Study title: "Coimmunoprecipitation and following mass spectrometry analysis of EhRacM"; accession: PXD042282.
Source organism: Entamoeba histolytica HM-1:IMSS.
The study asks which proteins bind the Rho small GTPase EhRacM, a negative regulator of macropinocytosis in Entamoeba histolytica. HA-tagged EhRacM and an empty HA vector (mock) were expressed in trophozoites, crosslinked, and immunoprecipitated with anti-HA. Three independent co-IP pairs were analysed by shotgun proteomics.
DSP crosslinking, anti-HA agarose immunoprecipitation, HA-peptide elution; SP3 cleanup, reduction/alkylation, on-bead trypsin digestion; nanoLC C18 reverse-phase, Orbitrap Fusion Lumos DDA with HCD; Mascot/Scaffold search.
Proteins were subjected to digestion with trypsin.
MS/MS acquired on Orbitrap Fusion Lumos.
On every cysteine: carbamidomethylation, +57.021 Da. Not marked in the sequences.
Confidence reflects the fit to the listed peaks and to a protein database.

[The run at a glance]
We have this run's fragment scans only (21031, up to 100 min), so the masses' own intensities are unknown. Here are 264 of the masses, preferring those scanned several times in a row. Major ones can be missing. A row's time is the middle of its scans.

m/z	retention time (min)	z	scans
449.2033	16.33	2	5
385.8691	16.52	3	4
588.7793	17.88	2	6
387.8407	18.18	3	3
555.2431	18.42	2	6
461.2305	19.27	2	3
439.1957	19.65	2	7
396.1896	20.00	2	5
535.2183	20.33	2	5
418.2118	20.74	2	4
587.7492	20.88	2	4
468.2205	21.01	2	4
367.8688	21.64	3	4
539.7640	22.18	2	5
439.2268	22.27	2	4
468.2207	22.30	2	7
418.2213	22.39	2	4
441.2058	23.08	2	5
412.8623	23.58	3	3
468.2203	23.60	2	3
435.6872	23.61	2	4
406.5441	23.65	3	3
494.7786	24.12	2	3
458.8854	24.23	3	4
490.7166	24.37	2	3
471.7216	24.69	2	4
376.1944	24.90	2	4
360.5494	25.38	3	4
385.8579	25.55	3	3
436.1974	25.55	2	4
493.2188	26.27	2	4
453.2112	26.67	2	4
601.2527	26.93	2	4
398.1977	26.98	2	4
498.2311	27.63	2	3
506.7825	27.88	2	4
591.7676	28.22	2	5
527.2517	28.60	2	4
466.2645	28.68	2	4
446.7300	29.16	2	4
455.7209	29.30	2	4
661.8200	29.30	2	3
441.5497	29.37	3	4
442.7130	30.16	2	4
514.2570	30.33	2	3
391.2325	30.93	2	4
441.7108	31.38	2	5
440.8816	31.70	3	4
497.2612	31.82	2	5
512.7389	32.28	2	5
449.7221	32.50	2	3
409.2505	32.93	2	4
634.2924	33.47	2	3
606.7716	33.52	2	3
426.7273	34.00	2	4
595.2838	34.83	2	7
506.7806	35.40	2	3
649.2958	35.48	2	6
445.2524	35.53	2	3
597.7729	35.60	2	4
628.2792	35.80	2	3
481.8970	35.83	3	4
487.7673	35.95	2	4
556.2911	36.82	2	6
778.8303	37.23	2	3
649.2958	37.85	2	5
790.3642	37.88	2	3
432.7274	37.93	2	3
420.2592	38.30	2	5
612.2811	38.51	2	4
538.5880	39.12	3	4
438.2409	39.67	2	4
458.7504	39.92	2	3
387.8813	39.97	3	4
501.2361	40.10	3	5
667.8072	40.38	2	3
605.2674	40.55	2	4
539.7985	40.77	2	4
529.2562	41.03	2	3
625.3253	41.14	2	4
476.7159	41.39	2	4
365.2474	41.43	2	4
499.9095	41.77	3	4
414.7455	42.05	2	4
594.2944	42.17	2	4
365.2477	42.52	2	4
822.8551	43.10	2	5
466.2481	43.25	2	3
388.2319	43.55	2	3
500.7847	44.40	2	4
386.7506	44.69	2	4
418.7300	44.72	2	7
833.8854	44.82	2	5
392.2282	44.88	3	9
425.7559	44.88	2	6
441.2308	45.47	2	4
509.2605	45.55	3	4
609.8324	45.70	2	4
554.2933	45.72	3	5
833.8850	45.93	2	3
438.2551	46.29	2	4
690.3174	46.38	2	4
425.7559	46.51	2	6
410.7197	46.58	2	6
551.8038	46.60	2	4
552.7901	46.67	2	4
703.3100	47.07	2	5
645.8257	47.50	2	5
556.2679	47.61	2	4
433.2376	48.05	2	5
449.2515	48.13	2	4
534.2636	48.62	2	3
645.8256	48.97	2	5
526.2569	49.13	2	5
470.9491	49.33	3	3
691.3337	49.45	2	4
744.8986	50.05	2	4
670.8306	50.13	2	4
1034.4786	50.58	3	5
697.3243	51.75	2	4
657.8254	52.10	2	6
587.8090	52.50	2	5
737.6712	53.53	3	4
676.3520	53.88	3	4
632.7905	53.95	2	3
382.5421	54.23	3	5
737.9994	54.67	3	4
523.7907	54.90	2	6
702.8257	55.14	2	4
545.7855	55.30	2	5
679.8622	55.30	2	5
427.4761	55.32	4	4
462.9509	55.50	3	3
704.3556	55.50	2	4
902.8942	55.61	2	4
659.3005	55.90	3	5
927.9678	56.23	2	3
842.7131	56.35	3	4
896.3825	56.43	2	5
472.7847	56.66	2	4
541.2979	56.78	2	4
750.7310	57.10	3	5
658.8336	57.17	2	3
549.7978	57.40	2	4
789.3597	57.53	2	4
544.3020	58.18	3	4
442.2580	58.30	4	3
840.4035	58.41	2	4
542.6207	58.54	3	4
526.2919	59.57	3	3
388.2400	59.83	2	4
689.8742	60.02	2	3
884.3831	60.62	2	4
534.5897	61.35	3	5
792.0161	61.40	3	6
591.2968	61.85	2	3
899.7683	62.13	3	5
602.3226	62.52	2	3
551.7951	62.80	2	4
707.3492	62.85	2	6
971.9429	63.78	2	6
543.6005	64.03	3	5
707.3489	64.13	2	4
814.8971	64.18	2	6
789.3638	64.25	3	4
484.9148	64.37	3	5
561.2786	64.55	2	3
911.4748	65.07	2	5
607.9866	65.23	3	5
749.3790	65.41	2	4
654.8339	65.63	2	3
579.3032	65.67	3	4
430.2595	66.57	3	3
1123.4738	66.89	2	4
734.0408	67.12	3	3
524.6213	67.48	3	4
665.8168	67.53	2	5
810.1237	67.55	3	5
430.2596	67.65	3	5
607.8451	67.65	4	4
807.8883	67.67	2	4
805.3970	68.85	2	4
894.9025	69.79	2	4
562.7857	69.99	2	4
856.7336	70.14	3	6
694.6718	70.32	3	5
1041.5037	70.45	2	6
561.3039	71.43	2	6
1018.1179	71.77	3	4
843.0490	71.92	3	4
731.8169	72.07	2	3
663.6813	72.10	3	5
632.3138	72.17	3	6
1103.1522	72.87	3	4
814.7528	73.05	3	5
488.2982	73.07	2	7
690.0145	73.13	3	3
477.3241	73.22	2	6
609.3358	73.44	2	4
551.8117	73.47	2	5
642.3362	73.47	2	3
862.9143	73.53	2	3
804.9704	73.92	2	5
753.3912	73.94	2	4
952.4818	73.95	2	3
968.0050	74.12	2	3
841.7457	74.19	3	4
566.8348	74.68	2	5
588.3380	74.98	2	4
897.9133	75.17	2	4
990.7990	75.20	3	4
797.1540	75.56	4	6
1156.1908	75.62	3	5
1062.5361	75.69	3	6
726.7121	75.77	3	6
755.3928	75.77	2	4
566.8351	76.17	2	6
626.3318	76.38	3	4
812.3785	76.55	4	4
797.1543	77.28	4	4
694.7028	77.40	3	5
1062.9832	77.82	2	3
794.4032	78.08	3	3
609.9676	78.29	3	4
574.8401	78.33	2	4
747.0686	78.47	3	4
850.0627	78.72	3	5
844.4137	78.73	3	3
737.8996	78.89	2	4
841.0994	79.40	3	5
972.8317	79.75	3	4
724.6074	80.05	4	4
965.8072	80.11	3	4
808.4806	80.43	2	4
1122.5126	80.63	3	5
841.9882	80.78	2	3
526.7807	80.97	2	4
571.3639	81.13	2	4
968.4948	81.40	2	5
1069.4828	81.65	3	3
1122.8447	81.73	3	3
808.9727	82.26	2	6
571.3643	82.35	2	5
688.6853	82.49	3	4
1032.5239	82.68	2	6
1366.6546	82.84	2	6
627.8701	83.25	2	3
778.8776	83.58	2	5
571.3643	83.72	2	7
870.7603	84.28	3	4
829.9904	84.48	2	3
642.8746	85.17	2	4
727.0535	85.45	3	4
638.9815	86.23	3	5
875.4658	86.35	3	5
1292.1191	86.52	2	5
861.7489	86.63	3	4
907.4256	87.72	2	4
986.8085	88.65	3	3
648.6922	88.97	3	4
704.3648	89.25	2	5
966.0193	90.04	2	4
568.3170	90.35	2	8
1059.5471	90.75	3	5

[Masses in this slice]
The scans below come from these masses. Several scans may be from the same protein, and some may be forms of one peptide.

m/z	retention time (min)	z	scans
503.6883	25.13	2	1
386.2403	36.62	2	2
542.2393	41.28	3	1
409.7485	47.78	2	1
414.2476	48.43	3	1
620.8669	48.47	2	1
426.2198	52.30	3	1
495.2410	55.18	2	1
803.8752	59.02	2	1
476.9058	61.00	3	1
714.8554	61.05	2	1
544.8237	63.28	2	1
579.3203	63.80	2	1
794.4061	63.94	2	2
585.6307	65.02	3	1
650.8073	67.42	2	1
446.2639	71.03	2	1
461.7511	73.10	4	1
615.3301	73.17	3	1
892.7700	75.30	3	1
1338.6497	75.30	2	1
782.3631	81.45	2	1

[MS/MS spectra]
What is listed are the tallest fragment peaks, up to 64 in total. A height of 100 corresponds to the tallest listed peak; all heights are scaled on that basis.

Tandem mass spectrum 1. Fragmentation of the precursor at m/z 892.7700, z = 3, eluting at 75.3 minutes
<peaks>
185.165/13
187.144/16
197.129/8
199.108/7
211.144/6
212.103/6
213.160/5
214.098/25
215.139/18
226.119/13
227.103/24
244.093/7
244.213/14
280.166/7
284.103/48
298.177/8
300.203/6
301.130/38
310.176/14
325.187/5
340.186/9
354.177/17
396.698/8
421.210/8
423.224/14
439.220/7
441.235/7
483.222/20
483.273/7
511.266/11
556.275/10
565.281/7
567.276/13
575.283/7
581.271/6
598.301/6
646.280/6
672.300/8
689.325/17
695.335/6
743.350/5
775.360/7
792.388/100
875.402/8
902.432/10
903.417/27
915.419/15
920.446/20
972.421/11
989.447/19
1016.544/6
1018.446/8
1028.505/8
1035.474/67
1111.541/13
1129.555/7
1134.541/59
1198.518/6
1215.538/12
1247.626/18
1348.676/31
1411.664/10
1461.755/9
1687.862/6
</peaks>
Annotated peaks: LV-CO internal = 185.17; IT-CO internal = 187.14; IT-H2O internal = 197.13; PE-CO internal = 199.11; PL internal = 211.14; NP internal = 212.10; LV internal = 213.16; IT internal = 215.14; QP internal = 226.12; PE internal = 227.10; DQ internal = 244.09; PLS-H2O internal = 280.17; b2-NH3 = 284.10; PLS internal = 298.18; b2 = 301.13; y2 = 310.18; NPL internal = 325.19; PEI internal = 340.19; QPQ internal = 354.18; y6^2 = 396.70; y3-H2O = 421.21; y3 = 439.22; PEIT internal = 441.24; PQQE internal = 483.22; a4 = 483.27; b4 = 511.27; y4 = 567.28; PLSYN internal = 575.28; b5-NH3 = 581.27; b5 = 598.30; PQQEY internal = 646.28; PLSYNN internal = 689.33; y5 = 695.34; b6-H2O = 743.35; y6-NH3 = 775.36; y6 = 792.39; b7 = 875.40; y7-H2O = 902.43; y7-NH3 = 903.42; y7 = 920.45; b8-NH3 = 972.42; b8 = 989.45; y8-NH3 = 1018.45; y8 = 1035.47; y9 = 1134.54; b10-NH3 = 1198.52; b10 = 1215.54; y10 = 1247.63; y11 = 1348.68; b12-H2O = 1411.66; y12 = 1461.76; y14 = 1687.86
Proposed peptide: WNPLSYNNPEITLVDQPQQEYK 99%
From: START domain-containing protein (EHI_080260, C4M8Y1)

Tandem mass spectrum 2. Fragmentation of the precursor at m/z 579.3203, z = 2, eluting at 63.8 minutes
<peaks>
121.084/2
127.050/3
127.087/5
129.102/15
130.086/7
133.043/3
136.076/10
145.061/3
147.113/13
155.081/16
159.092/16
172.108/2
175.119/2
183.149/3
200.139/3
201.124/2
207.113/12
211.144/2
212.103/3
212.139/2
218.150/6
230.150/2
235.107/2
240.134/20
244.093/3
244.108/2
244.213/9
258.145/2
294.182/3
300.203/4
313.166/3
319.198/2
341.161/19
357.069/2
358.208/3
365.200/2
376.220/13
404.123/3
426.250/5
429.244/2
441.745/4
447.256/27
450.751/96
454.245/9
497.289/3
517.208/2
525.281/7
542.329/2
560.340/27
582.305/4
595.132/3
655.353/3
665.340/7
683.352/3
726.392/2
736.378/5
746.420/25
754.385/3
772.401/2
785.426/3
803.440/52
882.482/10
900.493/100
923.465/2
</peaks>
Annotated peaks: b2-H2O = 127.05; PG-CO internal = 127.09; y1-H2O = 129.10; y1-NH3 = 130.09; b2 = 145.06; y1 = 147.11; PG internal = 155.08; imm W = 159.09; IP-CO internal = 183.15; y2-H2O = 200.14; y2-NH3 = 201.12; IP internal = 211.14; y2 = 218.15; a3 = 230.15; b3-H2O = 240.13; GW internal = 244.11; b3 = 258.15; y3 = 319.20; PGW internal = 341.16; y4-H2O = 358.21; y7-NH3^2 = 365.20; y4 = 376.22; y5-H2O = 429.24; y9-H2O^2 = 441.75; y5 = 447.26; y9^2 = 450.75; IPGW internal = 454.25; PGWLA internal = 525.28; y6-H2O = 542.33; y6 = 560.34; PGWLAG internal = 582.31; y7 = 746.42; y8-H2O = 785.43; y8 = 803.44; y9-H2O = 882.48; y9 = 900.49
Proposed peptide: GSIPGWLAGTAK 99%
From: START domain-containing protein (EHI_080260, C4M8Y1)

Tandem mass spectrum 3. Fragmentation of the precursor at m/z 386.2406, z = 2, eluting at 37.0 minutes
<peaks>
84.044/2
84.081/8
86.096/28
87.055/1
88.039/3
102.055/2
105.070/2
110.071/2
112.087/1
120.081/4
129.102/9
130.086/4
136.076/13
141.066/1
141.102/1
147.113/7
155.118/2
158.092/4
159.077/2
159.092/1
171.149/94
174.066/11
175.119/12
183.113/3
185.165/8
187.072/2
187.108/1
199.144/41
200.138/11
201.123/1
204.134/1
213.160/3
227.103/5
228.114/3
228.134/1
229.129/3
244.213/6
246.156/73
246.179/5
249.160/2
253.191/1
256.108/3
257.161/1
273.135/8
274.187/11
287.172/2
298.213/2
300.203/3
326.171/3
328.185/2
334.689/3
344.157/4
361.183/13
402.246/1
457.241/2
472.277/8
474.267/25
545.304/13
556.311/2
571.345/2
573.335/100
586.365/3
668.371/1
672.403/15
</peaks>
Annotated peaks: imm L/I = 86.10; imm D = 88.04; imm R-NH3 = 112.09; y1-NH3 = 158.09; DA-CO internal = 159.08; a2 = 171.15; y1 = 175.12; VI-CO internal = 185.17; DA internal = 187.07; b2 = 199.14; VI internal = 213.16; y2-NH3 = 229.13; y2 = 246.16; y5^2 = 287.17; b3 = 298.21; VID internal = 328.19; y3-NH3 = 344.16; y3 = 361.18; y4-NH3 = 457.24; y4 = 474.27; y5-NH3 = 556.31; y5 = 573.34; y6 = 672.40
Proposed peptide: VVVIDAR 99%
From: START domain-containing protein (EHI_080260, C4M8Y1)

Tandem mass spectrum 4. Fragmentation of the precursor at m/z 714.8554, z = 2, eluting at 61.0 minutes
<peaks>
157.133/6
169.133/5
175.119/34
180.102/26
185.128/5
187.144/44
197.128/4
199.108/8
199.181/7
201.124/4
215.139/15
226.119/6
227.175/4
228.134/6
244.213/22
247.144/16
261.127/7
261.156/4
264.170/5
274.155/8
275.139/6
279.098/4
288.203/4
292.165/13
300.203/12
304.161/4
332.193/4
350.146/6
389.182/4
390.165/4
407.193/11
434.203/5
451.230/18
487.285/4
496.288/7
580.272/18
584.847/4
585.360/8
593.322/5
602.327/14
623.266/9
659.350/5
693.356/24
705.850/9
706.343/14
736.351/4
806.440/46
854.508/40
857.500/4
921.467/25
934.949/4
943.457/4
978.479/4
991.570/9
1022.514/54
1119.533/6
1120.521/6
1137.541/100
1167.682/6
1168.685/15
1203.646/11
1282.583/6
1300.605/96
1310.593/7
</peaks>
Annotated peaks: y1 = 175.12; LL-CO internal = 199.18; LL internal = 227.18; a2 = 264.17; b2-H2O = 274.16; b2-NH3 = 275.14; YD internal = 279.10; b2 = 292.17; y2 = 304.16; b3-H2O = 389.18; b3-NH3 = 390.17; b3 = 407.19; y3-NH3 = 434.20; y3 = 451.23; y4 = 580.27; b5 = 623.27; y5 = 693.36; parent-H2O^2 = 705.85; parent-NH3^2 = 706.34; b6 = 736.35; y6 = 806.44; y7 = 921.47; b8 = 978.48; y8 = 1022.51; y9-H2O = 1119.53; y9-NH3 = 1120.52; y9 = 1137.54; y10-H2O = 1282.58; y10 = 1300.61
Proposed peptide: KYDTDLLEFER 99%
From: START domain-containing protein (EHI_080260, C4M8Y1)

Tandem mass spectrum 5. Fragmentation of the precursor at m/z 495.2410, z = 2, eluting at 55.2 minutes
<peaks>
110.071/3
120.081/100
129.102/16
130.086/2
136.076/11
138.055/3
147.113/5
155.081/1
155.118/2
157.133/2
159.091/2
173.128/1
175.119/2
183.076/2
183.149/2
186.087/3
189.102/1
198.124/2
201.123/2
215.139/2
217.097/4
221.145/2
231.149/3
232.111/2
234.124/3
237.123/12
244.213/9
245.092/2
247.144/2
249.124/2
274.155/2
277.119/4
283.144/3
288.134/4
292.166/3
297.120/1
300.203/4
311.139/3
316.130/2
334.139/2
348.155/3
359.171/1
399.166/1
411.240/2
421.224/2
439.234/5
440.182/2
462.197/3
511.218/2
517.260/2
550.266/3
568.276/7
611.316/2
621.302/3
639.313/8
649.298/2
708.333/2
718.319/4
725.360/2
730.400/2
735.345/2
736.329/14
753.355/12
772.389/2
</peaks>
Annotated peaks: imm F = 120.08; imm Y = 136.08; AN internal = 186.09; y2 = 237.12; FE-CO internal = 249.12; b2-H2O = 274.16; FE internal = 277.12; YF-CO internal = 283.14; b2 = 292.17; YF internal = 311.14; y3-NH3 = 334.14; FEA internal = 348.16; a3 = 411.24; b3-H2O = 421.22; b3 = 439.23; YFE internal = 440.18; FEAN internal = 462.20; YFEA internal = 511.22; b4-H2O = 550.27; b4 = 568.28; a5 = 611.32; b5-H2O = 621.30; b5 = 639.31; a6 = 725.36; b6-H2O = 735.35; b6-NH3 = 736.33; b6 = 753.36
Proposed peptide: KYFEANFA 99%
From: START domain-containing protein (EHI_080260, C4M8Y1)

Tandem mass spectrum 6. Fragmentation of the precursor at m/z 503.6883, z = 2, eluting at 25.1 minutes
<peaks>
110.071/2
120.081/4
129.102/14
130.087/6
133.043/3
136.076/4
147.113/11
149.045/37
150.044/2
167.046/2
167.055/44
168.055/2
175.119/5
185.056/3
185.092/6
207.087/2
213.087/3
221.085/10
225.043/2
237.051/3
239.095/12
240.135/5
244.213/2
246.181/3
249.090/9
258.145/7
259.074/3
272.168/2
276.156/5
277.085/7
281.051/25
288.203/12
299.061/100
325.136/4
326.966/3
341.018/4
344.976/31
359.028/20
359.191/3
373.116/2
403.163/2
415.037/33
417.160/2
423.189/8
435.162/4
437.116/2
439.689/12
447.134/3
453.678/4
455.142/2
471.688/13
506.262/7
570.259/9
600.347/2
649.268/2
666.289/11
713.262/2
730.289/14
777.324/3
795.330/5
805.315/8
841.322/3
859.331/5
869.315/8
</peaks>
Annotated peaks: imm F = 120.08; y1-H2O = 129.10; y1-NH3 = 130.09; imm C(cam) = 133.04; y1 = 147.11; b2-CH4SO = 213.09; a2 = 249.09; y2-H2O = 258.15; b2-H2O = 259.07; y2 = 276.16; b2 = 277.09; y3-CH4SO = 359.19; b3-CH4SO = 373.12; y3 = 423.19; b3 = 437.12; parent-CH4SO^2 = 471.69; y4-CH4SO = 506.26; y4 = 570.26; y5-CH4SO = 666.29; y5-NH3 = 713.26; y5 = 730.29; y6-CH4SO = 795.33; y6-H2O = 841.32; y6 = 859.33
Proposed peptide: M[Oxidation]ECFM[Oxidation]EK 99%
From: Coated vesicle membrane protein, putative (EHI_096210, A0A8U0WPR5)

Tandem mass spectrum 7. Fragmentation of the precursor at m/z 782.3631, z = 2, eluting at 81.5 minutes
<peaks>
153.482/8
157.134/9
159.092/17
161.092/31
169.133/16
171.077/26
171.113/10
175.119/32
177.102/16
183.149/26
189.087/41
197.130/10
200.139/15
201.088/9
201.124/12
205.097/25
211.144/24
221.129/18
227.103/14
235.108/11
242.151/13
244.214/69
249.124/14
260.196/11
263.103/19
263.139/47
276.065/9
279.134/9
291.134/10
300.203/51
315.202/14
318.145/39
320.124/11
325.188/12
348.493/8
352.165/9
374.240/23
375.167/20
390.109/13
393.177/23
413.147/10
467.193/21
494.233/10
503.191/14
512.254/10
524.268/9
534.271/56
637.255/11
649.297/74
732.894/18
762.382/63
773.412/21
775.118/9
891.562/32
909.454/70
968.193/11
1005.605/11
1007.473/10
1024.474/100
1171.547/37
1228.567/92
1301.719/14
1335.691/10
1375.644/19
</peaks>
Annotated peaks: a2 = 161.09; b2-H2O = 171.08; FG-CO internal = 177.10; b2 = 189.09; FG internal = 205.10; TF-CO internal = 221.13; FD-CO internal = 235.11; TF internal = 249.12; y2 = 260.20; FD internal = 263.10; DC internal = 276.07; b3-H2O = 318.15; GFD internal = 320.12; FGF internal = 352.17; y3 = 374.24; b4-H2O = 375.17; DCN internal = 390.11; b4 = 393.18; FGFD internal = 467.19; LDCN internal = 503.19; y4 = 534.27; y5 = 649.30; y6 = 762.38; y7 = 909.45; y8 = 1024.47; y9 = 1171.55; y10 = 1228.57; y11 = 1375.64
Proposed peptide: STFGFDFLDCNIK 99%
From: GDP-Man:Man(3)GlcNAc(2)-PP-Dol alpha-1,2-mannosyltransferase (EHI_093950, C4LYI6)

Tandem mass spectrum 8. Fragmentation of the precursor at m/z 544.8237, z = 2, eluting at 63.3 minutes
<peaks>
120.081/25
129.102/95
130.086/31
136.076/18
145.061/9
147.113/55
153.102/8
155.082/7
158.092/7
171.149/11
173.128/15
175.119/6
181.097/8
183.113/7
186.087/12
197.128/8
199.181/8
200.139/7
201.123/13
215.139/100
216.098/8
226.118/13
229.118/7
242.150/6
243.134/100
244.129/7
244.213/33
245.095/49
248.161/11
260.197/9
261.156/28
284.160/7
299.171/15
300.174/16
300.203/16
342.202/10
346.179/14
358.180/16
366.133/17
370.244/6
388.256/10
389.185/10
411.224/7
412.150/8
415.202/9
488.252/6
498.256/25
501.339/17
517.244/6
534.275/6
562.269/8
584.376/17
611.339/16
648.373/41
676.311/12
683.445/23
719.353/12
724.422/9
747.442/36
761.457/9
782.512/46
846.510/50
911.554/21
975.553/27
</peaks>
Annotated peaks: y1-H2O = 129.10; y1-NH3 = 130.09; y1 = 147.11; a2 = 215.14; b2 = 243.13; y2 = 260.20; b3 = 342.20; VVM[Oxidation] internal = 346.18; y3-H2O = 370.24; y3 = 388.26; M[Oxidation]LQ internal = 389.19; VM[Oxidation]LQ internal = 488.25; y4 = 501.34; y5-CH4SO = 584.38; y5 = 648.37; y6-CH4SO = 683.45; y6 = 747.44; y7-CH4SO = 782.51; y7 = 846.51; y8-CH4SO = 911.55; y8 = 975.55
Proposed peptide: IEVVM[Oxidation]LQLK 99%
From: Coated vesicle membrane protein, putative (EHI_096210, A0A8U0WPR5)

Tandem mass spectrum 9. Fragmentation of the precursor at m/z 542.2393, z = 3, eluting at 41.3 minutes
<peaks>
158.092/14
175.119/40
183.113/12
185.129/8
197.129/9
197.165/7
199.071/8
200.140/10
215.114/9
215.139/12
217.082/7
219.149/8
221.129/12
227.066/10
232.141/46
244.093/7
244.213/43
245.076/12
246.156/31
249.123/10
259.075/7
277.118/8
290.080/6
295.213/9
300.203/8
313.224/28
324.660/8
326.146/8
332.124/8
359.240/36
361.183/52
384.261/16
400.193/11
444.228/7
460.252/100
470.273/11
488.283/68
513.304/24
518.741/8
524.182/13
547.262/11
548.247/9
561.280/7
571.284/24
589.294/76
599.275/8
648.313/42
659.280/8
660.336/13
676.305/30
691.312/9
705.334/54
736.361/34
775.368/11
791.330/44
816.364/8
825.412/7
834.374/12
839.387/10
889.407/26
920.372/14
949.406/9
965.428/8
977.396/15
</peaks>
Annotated peaks: y1-NH3 = 158.09; y1 = 175.12; b2-NH3 = 227.07; b2 = 244.09; y2 = 246.16; y5^2 = 324.66; y3 = 359.24; b3 = 400.19; y4-H2O = 470.27; y4 = 488.28; b4 = 547.26; RFED internal = 548.25; QRFE internal = 561.28; y5 = 648.31; b5-NH3 = 659.28; b5 = 676.31; y11^2 = 691.31; y6 = 705.33; b6 = 791.33; y7-H2O = 816.36; y7 = 834.37; b7 = 920.37; y8 = 949.41; b8 = 977.40
Proposed peptide: DQRFEDEGCEIAR 99%
From: START domain-containing protein (EHI_080260, C4M8Y1)
Probable co-eluting peptide: KAIAEM[Oxidation]DNFEVEGR [z=3] - b2 = 200.14; y2 = 232.14; b3 = 313.22; y3 = 361.18; b4 = 384.26; y4 = 460.25; b5 = 513.30; y5 = 589.29; b6 = 660.34; y6 = 736.36; b7 = 775.37; b8 = 889.41; y8 = 965.43

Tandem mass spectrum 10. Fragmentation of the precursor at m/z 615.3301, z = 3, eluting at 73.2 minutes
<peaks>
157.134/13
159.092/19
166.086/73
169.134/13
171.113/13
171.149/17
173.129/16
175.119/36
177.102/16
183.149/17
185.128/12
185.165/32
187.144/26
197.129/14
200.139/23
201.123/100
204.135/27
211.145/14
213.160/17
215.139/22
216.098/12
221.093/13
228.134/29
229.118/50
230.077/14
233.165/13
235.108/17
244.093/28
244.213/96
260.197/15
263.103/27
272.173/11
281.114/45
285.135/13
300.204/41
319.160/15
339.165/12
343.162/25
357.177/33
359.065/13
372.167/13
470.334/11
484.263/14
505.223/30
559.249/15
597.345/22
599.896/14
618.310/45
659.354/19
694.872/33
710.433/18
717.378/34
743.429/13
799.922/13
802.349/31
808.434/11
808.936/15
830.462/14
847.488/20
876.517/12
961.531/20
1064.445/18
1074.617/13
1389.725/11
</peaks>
Annotated peaks: y1 = 175.12; a2 = 201.12; b2 = 229.12; ENL-H2O internal = 339.17; b3 = 343.16; ENL internal = 357.18; y4 = 484.26; y5 = 597.35; y11^2 = 659.35; y12^2 = 694.87; y6 = 710.43; b14^2 = 799.92; y14^2 = 808.43; y14^2 iso1 = 808.94; y7-NH3 = 830.46; y7 = 847.49; y8 = 961.53; y9 = 1074.62
Proposed peptide: VENLANELNHLLTHAR 99%
From: Coated vesicle membrane protein, putative (EHI_096210, A0A8U0WPR5)

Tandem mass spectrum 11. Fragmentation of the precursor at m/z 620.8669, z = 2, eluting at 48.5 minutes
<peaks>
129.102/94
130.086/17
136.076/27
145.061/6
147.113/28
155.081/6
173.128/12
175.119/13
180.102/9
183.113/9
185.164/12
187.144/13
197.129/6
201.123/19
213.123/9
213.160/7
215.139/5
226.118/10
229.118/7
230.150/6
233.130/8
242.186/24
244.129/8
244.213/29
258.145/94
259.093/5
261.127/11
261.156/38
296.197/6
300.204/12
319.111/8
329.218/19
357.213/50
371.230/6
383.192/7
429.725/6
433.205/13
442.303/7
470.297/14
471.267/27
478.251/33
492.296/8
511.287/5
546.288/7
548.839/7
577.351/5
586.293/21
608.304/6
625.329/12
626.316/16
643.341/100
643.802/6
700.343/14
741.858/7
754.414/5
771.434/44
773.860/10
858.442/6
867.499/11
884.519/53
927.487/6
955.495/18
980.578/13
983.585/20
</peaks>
Annotated peaks: y1-H2O = 129.10; y1-NH3 = 130.09; b2 = 145.06; y1 = 147.11; LV-CO internal = 185.16; LV internal = 213.16; a3 = 230.15; LK internal = 242.19; y2-NH3 = 244.13; b3 = 258.15; y2 = 261.16; a4 = 329.22; b4 = 357.21; PLGD internal = 383.19; y4 = 433.21; a5 = 442.30; b5 = 470.30; y9^2 = 492.30; y5 = 546.29; y10^2 = 548.84; y11^2 = 577.35; y6-H2O = 625.33; y6-NH3 = 626.32; y6 = 643.34; y7-NH3 = 754.41; y7 = 771.43; y8-NH3 = 867.50; y8 = 884.52; b10 = 980.58; y9 = 983.59
Proposed peptide: SGLVLKPLGDNK 99%
From: START domain-containing protein (EHI_080260, C4M8Y1)

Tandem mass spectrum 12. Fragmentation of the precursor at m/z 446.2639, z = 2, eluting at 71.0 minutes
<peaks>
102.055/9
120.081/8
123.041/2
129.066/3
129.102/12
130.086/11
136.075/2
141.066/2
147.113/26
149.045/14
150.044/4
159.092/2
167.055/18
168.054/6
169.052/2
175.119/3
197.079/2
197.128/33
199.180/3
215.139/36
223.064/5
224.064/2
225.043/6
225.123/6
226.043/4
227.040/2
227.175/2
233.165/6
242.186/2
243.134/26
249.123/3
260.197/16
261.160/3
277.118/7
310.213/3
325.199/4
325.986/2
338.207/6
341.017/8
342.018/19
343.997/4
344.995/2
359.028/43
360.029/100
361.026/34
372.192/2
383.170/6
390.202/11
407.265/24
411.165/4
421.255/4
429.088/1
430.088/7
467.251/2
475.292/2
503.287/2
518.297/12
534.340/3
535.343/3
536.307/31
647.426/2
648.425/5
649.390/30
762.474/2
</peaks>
Annotated peaks: a1 = 102.06; imm F = 120.08; y1-H2O = 129.10; y1-NH3 = 130.09; y1 = 147.11; a2 = 215.14; b2-H2O = 225.12; y2-H2O = 242.19; b2 = 243.13; y2 = 260.20; y5^2 = 325.20; b3-H2O = 338.21; LEF-H2O internal = 372.19; LEF internal = 390.20; y3 = 407.27; b4-H2O = 467.25; LLEF internal = 503.29; y4-H2O = 518.30; y4 = 536.31; y5 = 649.39; y6 = 762.47
Proposed peptide: ELLEFLK 99%
From: GDP-Man:Man(3)GlcNAc(2)-PP-Dol alpha-1,2-mannosyltransferase (EHI_093950, C4LYI6)

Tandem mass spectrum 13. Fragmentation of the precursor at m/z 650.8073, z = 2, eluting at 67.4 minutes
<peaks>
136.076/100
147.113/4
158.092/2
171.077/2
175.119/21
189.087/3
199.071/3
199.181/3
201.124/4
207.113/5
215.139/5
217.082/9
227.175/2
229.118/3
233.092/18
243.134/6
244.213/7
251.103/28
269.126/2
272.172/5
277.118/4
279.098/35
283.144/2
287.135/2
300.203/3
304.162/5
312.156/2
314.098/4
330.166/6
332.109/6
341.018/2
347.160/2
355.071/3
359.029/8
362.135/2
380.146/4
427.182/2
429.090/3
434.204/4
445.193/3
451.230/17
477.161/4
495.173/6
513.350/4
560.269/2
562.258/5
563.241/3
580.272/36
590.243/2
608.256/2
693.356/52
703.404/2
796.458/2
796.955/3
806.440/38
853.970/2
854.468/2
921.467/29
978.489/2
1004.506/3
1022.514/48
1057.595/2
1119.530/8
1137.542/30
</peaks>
Relative to scan 4, this peptide measures about 128.10 Da lighter. Recurring here: scan 4's y2, y3, y4, y5, y6, y7, y8 and y9. Shifted by that mass: that scan's b3 to 279.10 (b2 here), b5 to 495.17 (b4 here), b6 to 608.26 (b5 here).
Annotated peaks: imm Y = 136.08; y1-NH3 = 158.09; y1 = 175.12; DT-CO internal = 189.09; DT-H2O internal = 199.07; LL-CO internal = 199.18; DL-CO internal = 201.12; LE-CO internal = 215.14; DT internal = 217.08; LL internal = 227.18; DL internal = 229.12; LE internal = 243.13; a2 = 251.10; EF internal = 277.12; b2 = 279.10; y2-NH3 = 287.14; y2 = 304.16; TDL-H2O internal = 312.16; DTD-H2O internal = 314.10; TDL internal = 330.17; DTD internal = 332.11; b3-H2O = 362.14; b3 = 380.15; y3-NH3 = 434.20; DTDL internal = 445.19; y3 = 451.23; b4-H2O = 477.16; b4 = 495.17; y9-H2O^2 = 560.27; y4-H2O = 562.26; y4-NH3 = 563.24; y4 = 580.27; b5-H2O = 590.24; b5 = 608.26; y5 = 693.36; y6 = 806.44; y7 = 921.47; y8-H2O = 1004.51; y8 = 1022.51; y9-H2O = 1119.53; y9 = 1137.54
Proposed peptide: YDTDLLEFER 99%
From: START domain-containing protein (EHI_080260, C4M8Y1)

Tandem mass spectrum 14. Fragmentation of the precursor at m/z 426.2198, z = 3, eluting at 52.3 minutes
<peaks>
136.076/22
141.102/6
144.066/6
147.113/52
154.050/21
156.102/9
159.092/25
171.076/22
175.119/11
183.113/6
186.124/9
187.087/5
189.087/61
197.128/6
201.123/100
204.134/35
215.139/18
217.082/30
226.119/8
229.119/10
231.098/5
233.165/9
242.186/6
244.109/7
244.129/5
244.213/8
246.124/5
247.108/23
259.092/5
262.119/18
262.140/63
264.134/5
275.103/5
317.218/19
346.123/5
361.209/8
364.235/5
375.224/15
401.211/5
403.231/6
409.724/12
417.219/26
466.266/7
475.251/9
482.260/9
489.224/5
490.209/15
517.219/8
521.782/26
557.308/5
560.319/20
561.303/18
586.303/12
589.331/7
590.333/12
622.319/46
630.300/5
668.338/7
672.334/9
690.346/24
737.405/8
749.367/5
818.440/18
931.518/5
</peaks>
Annotated peaks: y1 = 147.11; imm W = 159.09; a2 = 189.09; b2 = 217.08; y2-H2O = 244.13; y2 = 262.14; b3 = 346.12; y3 = 375.22; y6-NH3^2 = 401.21; y6^2 = 409.72; y7^2 = 466.27; y8-H2O^2 = 521.78; LKEW internal = 557.31; y4 = 561.30; y9-H2O^2 = 586.30; y5-H2O = 672.33; y5 = 690.35; y6 = 818.44; y7 = 931.52
Proposed peptide: SEELKEWIDK 99%
From: START domain-containing protein (EHI_080260, C4M8Y1)

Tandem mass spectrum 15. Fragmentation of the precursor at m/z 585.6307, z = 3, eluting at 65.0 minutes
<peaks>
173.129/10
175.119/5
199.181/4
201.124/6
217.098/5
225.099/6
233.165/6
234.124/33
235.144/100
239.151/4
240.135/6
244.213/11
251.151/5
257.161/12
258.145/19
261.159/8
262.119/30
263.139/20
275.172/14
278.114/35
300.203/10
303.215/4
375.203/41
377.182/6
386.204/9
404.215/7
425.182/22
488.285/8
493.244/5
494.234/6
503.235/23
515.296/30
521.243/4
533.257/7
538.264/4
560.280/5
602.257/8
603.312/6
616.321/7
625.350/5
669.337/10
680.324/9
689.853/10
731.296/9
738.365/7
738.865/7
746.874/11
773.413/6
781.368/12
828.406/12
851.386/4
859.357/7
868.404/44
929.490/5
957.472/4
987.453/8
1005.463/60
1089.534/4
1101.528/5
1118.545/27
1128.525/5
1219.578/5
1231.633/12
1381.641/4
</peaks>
Annotated peaks: HS internal = 225.10; FL-CO internal = 233.17; NF-CO internal = 234.12; a2 = 235.14; IH internal = 251.15; y2-H2O = 257.16; y2-NH3 = 258.15; FL internal = 261.16; NF internal = 262.12; b2 = 263.14; y2 = 275.17; YN internal = 278.11; NFL internal = 375.20; b3 = 377.18; y3-H2O = 386.20; y3 = 404.22; YNF internal = 425.18; y8-H2O^2 = 494.23; y8^2 = 503.24; y4 = 533.26; YNFL internal = 538.26; y10^2 = 616.32; y5 = 680.32; y11^2 = 689.85; y12-NH3^2 = 738.37; y12-NH3^2 iso1 = 738.87; y12^2 = 746.87; y6 = 781.37; y13^2 = 828.41; y7-NH3 = 851.39; y7 = 868.40; y8-H2O = 987.45; y8 = 1005.46; y9-NH3 = 1101.53; y9 = 1118.55; y10 = 1231.63
Proposed peptide: VYNFLIHSTFEEQK 99%
From: START domain-containing protein (EHI_080260, C4M8Y1)
Probable co-eluting peptide: HVVFGEVSEGLDVVDR [z=3] - y1 = 175.12; y4 = 488.29; y5 = 603.31; b6 = 669.34; y7 = 773.41

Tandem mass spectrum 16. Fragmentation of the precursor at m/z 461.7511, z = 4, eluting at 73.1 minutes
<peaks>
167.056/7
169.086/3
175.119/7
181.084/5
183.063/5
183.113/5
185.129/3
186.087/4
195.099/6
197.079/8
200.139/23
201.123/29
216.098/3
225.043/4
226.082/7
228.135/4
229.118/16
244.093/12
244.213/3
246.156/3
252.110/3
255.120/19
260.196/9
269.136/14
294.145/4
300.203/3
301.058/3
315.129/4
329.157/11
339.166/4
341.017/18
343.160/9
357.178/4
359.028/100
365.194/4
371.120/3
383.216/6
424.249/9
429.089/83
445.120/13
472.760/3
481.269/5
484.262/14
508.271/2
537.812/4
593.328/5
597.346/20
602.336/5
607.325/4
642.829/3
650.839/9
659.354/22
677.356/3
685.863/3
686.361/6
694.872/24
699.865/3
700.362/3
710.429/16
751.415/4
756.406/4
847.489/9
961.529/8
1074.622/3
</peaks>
Same neutral mass as scan 10, in a different charge state and at about the same time. The peaks in common include that scan's y4, y5, y6, y7, y8, y9, y11^2 and y12^2.
Annotated peaks: y1 = 175.12; a2 = 201.12; b2 = 229.12; y2 = 246.16; ANE internal = 315.13; ENL-H2O internal = 339.17; b3 = 343.16; ENL internal = 357.18; LNH internal = 365.19; y3 = 383.22; y7^2 = 424.25; y8-NH3^2 = 472.76; y8^2 = 481.27; y4 = 484.26; y9^2 = 537.81; y10-H2O^2 = 593.33; y5 = 597.35; y10^2 = 602.34; y11-NH3^2 = 650.84; y11^2 = 659.35; y12-H2O^2 = 685.86; y12-NH3^2 = 686.36; y12^2 = 694.87; y6 = 710.43; y13^2 = 751.42; y7 = 847.49; y8 = 961.53; y9 = 1074.62
Proposed peptide: VENLANELNHLLTHAR 99%
From: Coated vesicle membrane protein, putative (EHI_096210, A0A8U0WPR5)

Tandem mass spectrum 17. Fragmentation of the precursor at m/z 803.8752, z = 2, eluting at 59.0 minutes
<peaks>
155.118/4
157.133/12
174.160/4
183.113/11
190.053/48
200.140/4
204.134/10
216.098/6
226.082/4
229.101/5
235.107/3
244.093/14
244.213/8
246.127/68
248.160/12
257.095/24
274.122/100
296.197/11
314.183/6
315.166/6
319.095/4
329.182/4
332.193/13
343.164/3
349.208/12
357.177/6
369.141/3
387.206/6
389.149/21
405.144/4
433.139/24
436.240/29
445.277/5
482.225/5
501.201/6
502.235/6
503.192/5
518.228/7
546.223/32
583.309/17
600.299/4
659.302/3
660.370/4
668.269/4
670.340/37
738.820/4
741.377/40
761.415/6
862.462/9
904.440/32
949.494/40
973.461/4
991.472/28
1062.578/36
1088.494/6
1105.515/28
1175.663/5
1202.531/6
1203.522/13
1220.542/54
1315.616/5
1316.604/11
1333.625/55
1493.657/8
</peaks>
Annotated peaks: YA internal = 235.11; a2 = 246.13; y2 = 248.16; b2 = 274.12; LDN internal = 343.16; y3 = 349.21; b3 = 387.21; CLD internal = 389.15; y4 = 436.24; b4 = 502.24; CLDN internal = 503.19; y5 = 583.31; y6 = 670.34; y13-NH3^2 = 738.82; y7 = 741.38; y8 = 904.44; y9-H2O = 973.46; y9 = 991.47; y10-NH3 = 1088.49; y10 = 1105.52; y11-H2O = 1202.53; y11-NH3 = 1203.52; y11 = 1220.54; y12-H2O = 1315.62; y12-NH3 = 1316.60; y12 = 1333.63; y13 = 1493.66
Proposed peptide: ICLDNSYASFSTTK 99%
From: Coated vesicle membrane protein, putative (EHI_096210, A0A8U0WPR5)

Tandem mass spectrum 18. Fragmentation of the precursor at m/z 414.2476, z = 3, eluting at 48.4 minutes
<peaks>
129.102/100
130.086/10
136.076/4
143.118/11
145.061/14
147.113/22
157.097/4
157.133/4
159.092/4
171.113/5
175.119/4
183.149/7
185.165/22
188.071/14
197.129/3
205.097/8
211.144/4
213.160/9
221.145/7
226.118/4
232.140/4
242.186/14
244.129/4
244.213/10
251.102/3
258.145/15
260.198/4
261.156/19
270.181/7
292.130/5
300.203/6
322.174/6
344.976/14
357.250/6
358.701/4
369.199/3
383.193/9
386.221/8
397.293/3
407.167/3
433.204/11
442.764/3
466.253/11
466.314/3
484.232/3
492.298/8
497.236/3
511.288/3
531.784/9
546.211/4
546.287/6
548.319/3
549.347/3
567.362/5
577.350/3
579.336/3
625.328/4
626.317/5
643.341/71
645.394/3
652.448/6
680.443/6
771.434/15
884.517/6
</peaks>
The same neutral mass as scan 11, in a different charge state and at about the same time. Recurring here: scan 11's y2, y4, y5, y6, y7, y8, y9^2 and y11^2.
Annotated peaks: y1-H2O = 129.10; y1-NH3 = 130.09; b2 = 145.06; y1 = 147.11; y2-NH3 = 244.13; b3 = 258.15; y2 = 261.16; GLV internal = 270.18; y6^2 = 322.17; PLGD internal = 383.19; y7^2 = 386.22; y4 = 433.20; y8^2 = 442.76; y9^2 = 492.30; PLGDN internal = 497.24; y5 = 546.29; y11^2 = 577.35; y6-H2O = 625.33; y6-NH3 = 626.32; y6 = 643.34; y7 = 771.43; y8 = 884.52
Proposed peptide: SGLVLKPLGDNK 99%
From: START domain-containing protein (EHI_080260, C4M8Y1)

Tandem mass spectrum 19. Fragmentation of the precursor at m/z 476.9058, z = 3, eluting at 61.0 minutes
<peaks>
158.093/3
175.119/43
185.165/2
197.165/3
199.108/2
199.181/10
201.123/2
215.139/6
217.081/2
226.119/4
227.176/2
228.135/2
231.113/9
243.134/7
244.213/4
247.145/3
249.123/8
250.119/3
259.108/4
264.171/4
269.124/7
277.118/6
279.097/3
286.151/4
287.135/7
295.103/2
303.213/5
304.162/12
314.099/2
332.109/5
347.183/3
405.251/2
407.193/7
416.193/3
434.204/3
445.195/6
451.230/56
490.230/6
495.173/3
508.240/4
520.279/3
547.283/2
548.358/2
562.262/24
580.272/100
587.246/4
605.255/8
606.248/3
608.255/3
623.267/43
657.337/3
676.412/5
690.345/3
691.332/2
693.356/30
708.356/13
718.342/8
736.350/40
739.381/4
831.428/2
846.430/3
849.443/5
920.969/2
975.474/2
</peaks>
The same neutral mass as scan 4, in a different charge state and at about the same time. Shared peaks include scan 4's b3, b5, b6, y1, y2, y3, y4 and y5.
Annotated peaks: y1-NH3 = 158.09; y1 = 175.12; LL-CO internal = 199.18; LE-CO internal = 215.14; DT internal = 217.08; y3^2 = 226.12; LL internal = 227.18; LE internal = 243.13; EF-CO internal = 249.12; EF-H2O internal = 259.11; a2 = 264.17; EF internal = 277.12; YD internal = 279.10; y2-H2O = 286.15; y2-NH3 = 287.14; y2 = 304.16; DTD-H2O internal = 314.10; DTD internal = 332.11; y5^2 = 347.18; b3 = 407.19; y3-NH3 = 434.20; DTDL internal = 445.20; y3 = 451.23; b4-H2O = 490.23; YDTD internal = 495.17; b4 = 508.24; y4-H2O = 562.26; y4 = 580.27; b5-H2O = 605.26; b5 = 623.27; y5 = 693.36; a6 = 708.36; b6-H2O = 718.34; b6 = 736.35; b7-H2O = 831.43; b7 = 849.44
Proposed peptide: KYDTDLLEFER 99%
From: START domain-containing protein (EHI_080260, C4M8Y1)

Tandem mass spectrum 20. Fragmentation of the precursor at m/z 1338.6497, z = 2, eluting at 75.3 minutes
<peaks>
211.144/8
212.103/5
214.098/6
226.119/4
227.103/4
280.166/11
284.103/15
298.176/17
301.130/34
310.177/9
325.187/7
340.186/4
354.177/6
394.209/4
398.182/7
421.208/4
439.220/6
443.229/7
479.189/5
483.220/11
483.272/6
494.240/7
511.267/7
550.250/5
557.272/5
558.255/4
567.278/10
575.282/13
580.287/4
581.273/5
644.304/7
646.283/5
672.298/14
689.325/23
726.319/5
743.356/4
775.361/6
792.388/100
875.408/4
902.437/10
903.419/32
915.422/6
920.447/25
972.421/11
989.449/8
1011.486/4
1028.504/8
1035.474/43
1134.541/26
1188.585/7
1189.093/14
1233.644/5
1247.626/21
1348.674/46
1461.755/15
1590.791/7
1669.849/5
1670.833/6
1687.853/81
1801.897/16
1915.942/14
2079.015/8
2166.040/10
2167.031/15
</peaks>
The same neutral mass as scan 1, in a different charge state and at about the same time. Recurring here: scan 1's y6, y7, y8, y9, y10, y11, y12 and y14.
Annotated peaks: PL internal = 211.14; NP internal = 212.10; QP internal = 226.12; PE internal = 227.10; PLS-H2O internal = 280.17; b2-NH3 = 284.10; PLS internal = 298.18; b2 = 301.13; y2 = 310.18; NPL internal = 325.19; PEI internal = 340.19; QPQ internal = 354.18; b3 = 398.18; y3-H2O = 421.21; y3 = 439.22; SYNN internal = 479.19; PQQE internal = 483.22; a4 = 483.27; b4-NH3 = 494.24; b4 = 511.27; y4-NH3 = 550.25; y4 = 567.28; PLSYN internal = 575.28; b5-H2O = 580.29; b5-NH3 = 581.27; PQQEY internal = 646.28; PLSYNN internal = 689.33; b6-H2O = 743.36; y6-NH3 = 775.36; y6 = 792.39; b7 = 875.41; y7-H2O = 902.44; y7-NH3 = 903.42; y7 = 920.45; b8-NH3 = 972.42; b8 = 989.45; y8 = 1035.47; y9 = 1134.54; y20^2 = 1188.59; y20^2 iso1 = 1189.09; y10 = 1247.63; y11 = 1348.67; y12 = 1461.76; y13 = 1590.79; y14-H2O = 1669.85; y14-NH3 = 1670.83; y14 = 1687.85; y15 = 1801.90; y16 = 1915.94; y17 = 2079.02; y18 = 2166.04; y18 iso1 = 2167.03
Proposed peptide: WNPLSYNNPEITLVDQPQQEYK 99%
From: START domain-containing protein (EHI_080260, C4M8Y1)

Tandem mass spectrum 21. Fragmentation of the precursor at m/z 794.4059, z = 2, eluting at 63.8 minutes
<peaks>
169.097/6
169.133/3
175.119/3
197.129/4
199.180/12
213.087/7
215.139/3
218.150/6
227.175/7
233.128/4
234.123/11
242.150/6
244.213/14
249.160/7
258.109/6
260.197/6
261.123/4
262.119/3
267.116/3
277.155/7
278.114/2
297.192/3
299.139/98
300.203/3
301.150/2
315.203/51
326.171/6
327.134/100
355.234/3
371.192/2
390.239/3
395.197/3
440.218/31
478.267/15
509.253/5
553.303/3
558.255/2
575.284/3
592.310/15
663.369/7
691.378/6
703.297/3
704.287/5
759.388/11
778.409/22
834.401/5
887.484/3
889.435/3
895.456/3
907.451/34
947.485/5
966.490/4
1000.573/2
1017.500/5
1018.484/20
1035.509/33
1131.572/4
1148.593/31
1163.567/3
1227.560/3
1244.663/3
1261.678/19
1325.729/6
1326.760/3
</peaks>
Annotated peaks: PA internal = 169.10; LL-CO internal = 199.18; y2 = 218.15; LL internal = 227.18; YP-CO internal = 233.13; LQ internal = 242.15; YL-CO internal = 249.16; QE internal = 258.11; YP internal = 261.12; YL internal = 277.16; NY internal = 278.11; y3-H2O = 297.19; a2 = 299.14; SVN internal = 301.15; y3 = 315.20; b2 = 327.13; LLQ internal = 355.23; LQE internal = 371.19; YLL internal = 390.24; b3 = 440.22; y4 = 478.27; y9-H2O^2 = 509.25; b4 = 553.30; y5-NH3 = 575.28; y5 = 592.31; y6 = 691.38; y7 = 778.41; y8-H2O = 889.44; y8 = 907.45; y9-H2O = 1017.50; y9-NH3 = 1018.48; y9 = 1035.51; y10-NH3 = 1131.57; y10 = 1148.59; y11-NH3 = 1244.66; y11 = 1261.68
Proposed peptide: YYLLQESVNYPAK 99%
From: START domain-containing protein (EHI_080260, C4M8Y1)

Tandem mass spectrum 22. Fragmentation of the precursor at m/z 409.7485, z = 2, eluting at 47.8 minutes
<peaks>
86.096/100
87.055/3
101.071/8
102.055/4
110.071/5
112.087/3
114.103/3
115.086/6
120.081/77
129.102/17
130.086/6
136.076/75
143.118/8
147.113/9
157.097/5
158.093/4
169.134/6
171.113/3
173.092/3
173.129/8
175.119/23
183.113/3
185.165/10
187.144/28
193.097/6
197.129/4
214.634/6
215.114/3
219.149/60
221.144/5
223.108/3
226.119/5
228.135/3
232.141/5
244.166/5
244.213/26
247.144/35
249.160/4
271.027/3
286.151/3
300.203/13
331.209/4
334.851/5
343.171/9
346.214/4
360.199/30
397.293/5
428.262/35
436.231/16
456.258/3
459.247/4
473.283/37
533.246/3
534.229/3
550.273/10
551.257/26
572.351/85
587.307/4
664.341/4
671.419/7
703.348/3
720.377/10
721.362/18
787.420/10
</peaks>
Annotated peaks: imm L/I = 86.10; imm R-NH3 = 112.09; imm F = 120.08; IG-CO internal = 143.12; y1-NH3 = 158.09; IG internal = 171.11; y1 = 175.12; a2 = 219.15; IGG internal = 228.14; b2 = 247.14; y3-NH3 = 286.15; y4-NH3 = 343.17; b3 = 346.21; y4 = 360.20; y5-NH3 = 456.26; y5 = 473.28; y6 = 572.35; y7 = 671.42
Proposed peptide: FVVIGGAR 98%
From: GDP-Man:Man(3)GlcNAc(2)-PP-Dol alpha-1,2-mannosyltransferase (EHI_093950, C4LYI6)

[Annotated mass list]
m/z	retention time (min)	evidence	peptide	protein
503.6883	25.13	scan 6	M[Oxidation]ECFM[Oxidation]EK	Coated vesicle membrane protein, putative (A0A8U0WPR5)
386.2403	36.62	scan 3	VVVIDAR	START domain-containing protein (C4M8Y1)
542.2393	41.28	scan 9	DQRFEDEGCEIAR	START domain-containing protein (C4M8Y1)
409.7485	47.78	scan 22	FVVIGGAR	GDP-Man:Man(3)GlcNAc(2)-PP-Dol alpha-1,2-mannosyltransferase (C4LYI6)
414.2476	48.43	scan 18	SGLVLKPLGDNK	START domain-containing protein (C4M8Y1)
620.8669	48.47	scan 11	SGLVLKPLGDNK	START domain-containing protein (C4M8Y1)
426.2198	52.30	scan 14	SEELKEWIDK	START domain-containing protein (C4M8Y1)
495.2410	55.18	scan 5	KYFEANFA	START domain-containing protein (C4M8Y1)
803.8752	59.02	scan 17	ICLDNSYASFSTTK	Coated vesicle membrane protein, putative (A0A8U0WPR5)
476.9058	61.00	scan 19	KYDTDLLEFER	START domain-containing protein (C4M8Y1)
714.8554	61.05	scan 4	KYDTDLLEFER	START domain-containing protein (C4M8Y1)
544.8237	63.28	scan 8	IEVVM[Oxidation]LQLK	Coated vesicle membrane protein, putative (A0A8U0WPR5)
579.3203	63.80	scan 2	GSIPGWLAGTAK	START domain-containing protein (C4M8Y1)
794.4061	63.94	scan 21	YYLLQESVNYPAK	START domain-containing protein (C4M8Y1)
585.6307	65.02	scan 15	VYNFLIHSTFEEQK	START domain-containing protein (C4M8Y1)
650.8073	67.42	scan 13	YDTDLLEFER	START domain-containing protein (C4M8Y1)
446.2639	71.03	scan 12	ELLEFLK	GDP-Man:Man(3)GlcNAc(2)-PP-Dol alpha-1,2-mannosyltransferase (C4LYI6)
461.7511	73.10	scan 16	VENLANELNHLLTHAR	Coated vesicle membrane protein, putative (A0A8U0WPR5)
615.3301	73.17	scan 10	VENLANELNHLLTHAR	Coated vesicle membrane protein, putative (A0A8U0WPR5)
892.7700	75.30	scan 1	WNPLSYNNPEITLVDQPQQEYK	START domain-containing protein (C4M8Y1)
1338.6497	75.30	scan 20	WNPLSYNNPEITLVDQPQQEYK	START domain-containing protein (C4M8Y1)
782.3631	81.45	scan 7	STFGFDFLDCNIK	GDP-Man:Man(3)GlcNAc(2)-PP-Dol alpha-1,2-mannosyltransferase (C4LYI6)

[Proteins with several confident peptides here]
- Scans 1, 2, 3, 4, 5, 9, 11, 13, 14, 15, 18, 19, 20 and 21: 11 peptides of START domain-containing protein (EHI_080260, C4M8Y1). These scans cover residues 21-30, 36-57, 73-110, 137-149, 164-175, 181-199 and 211-218 of its 218 residues.
- Scans 6, 8, 10, 16 and 17: 4 peptides of Coated vesicle membrane protein, putative (EHI_096210, A0A8U0WPR5). These scans cover residues 25-31, 87-100 and 123-147 of its 194 residues.
- Scans 7, 12 and 22: 3 peptides of GDP-Man:Man(3)GlcNAc(2)-PP-Dol alpha-1,2-mannosyltransferase (EHI_093950, C4LYI6). These scans cover residues 83-95, 297-304 and 439-445 of its 445 residues.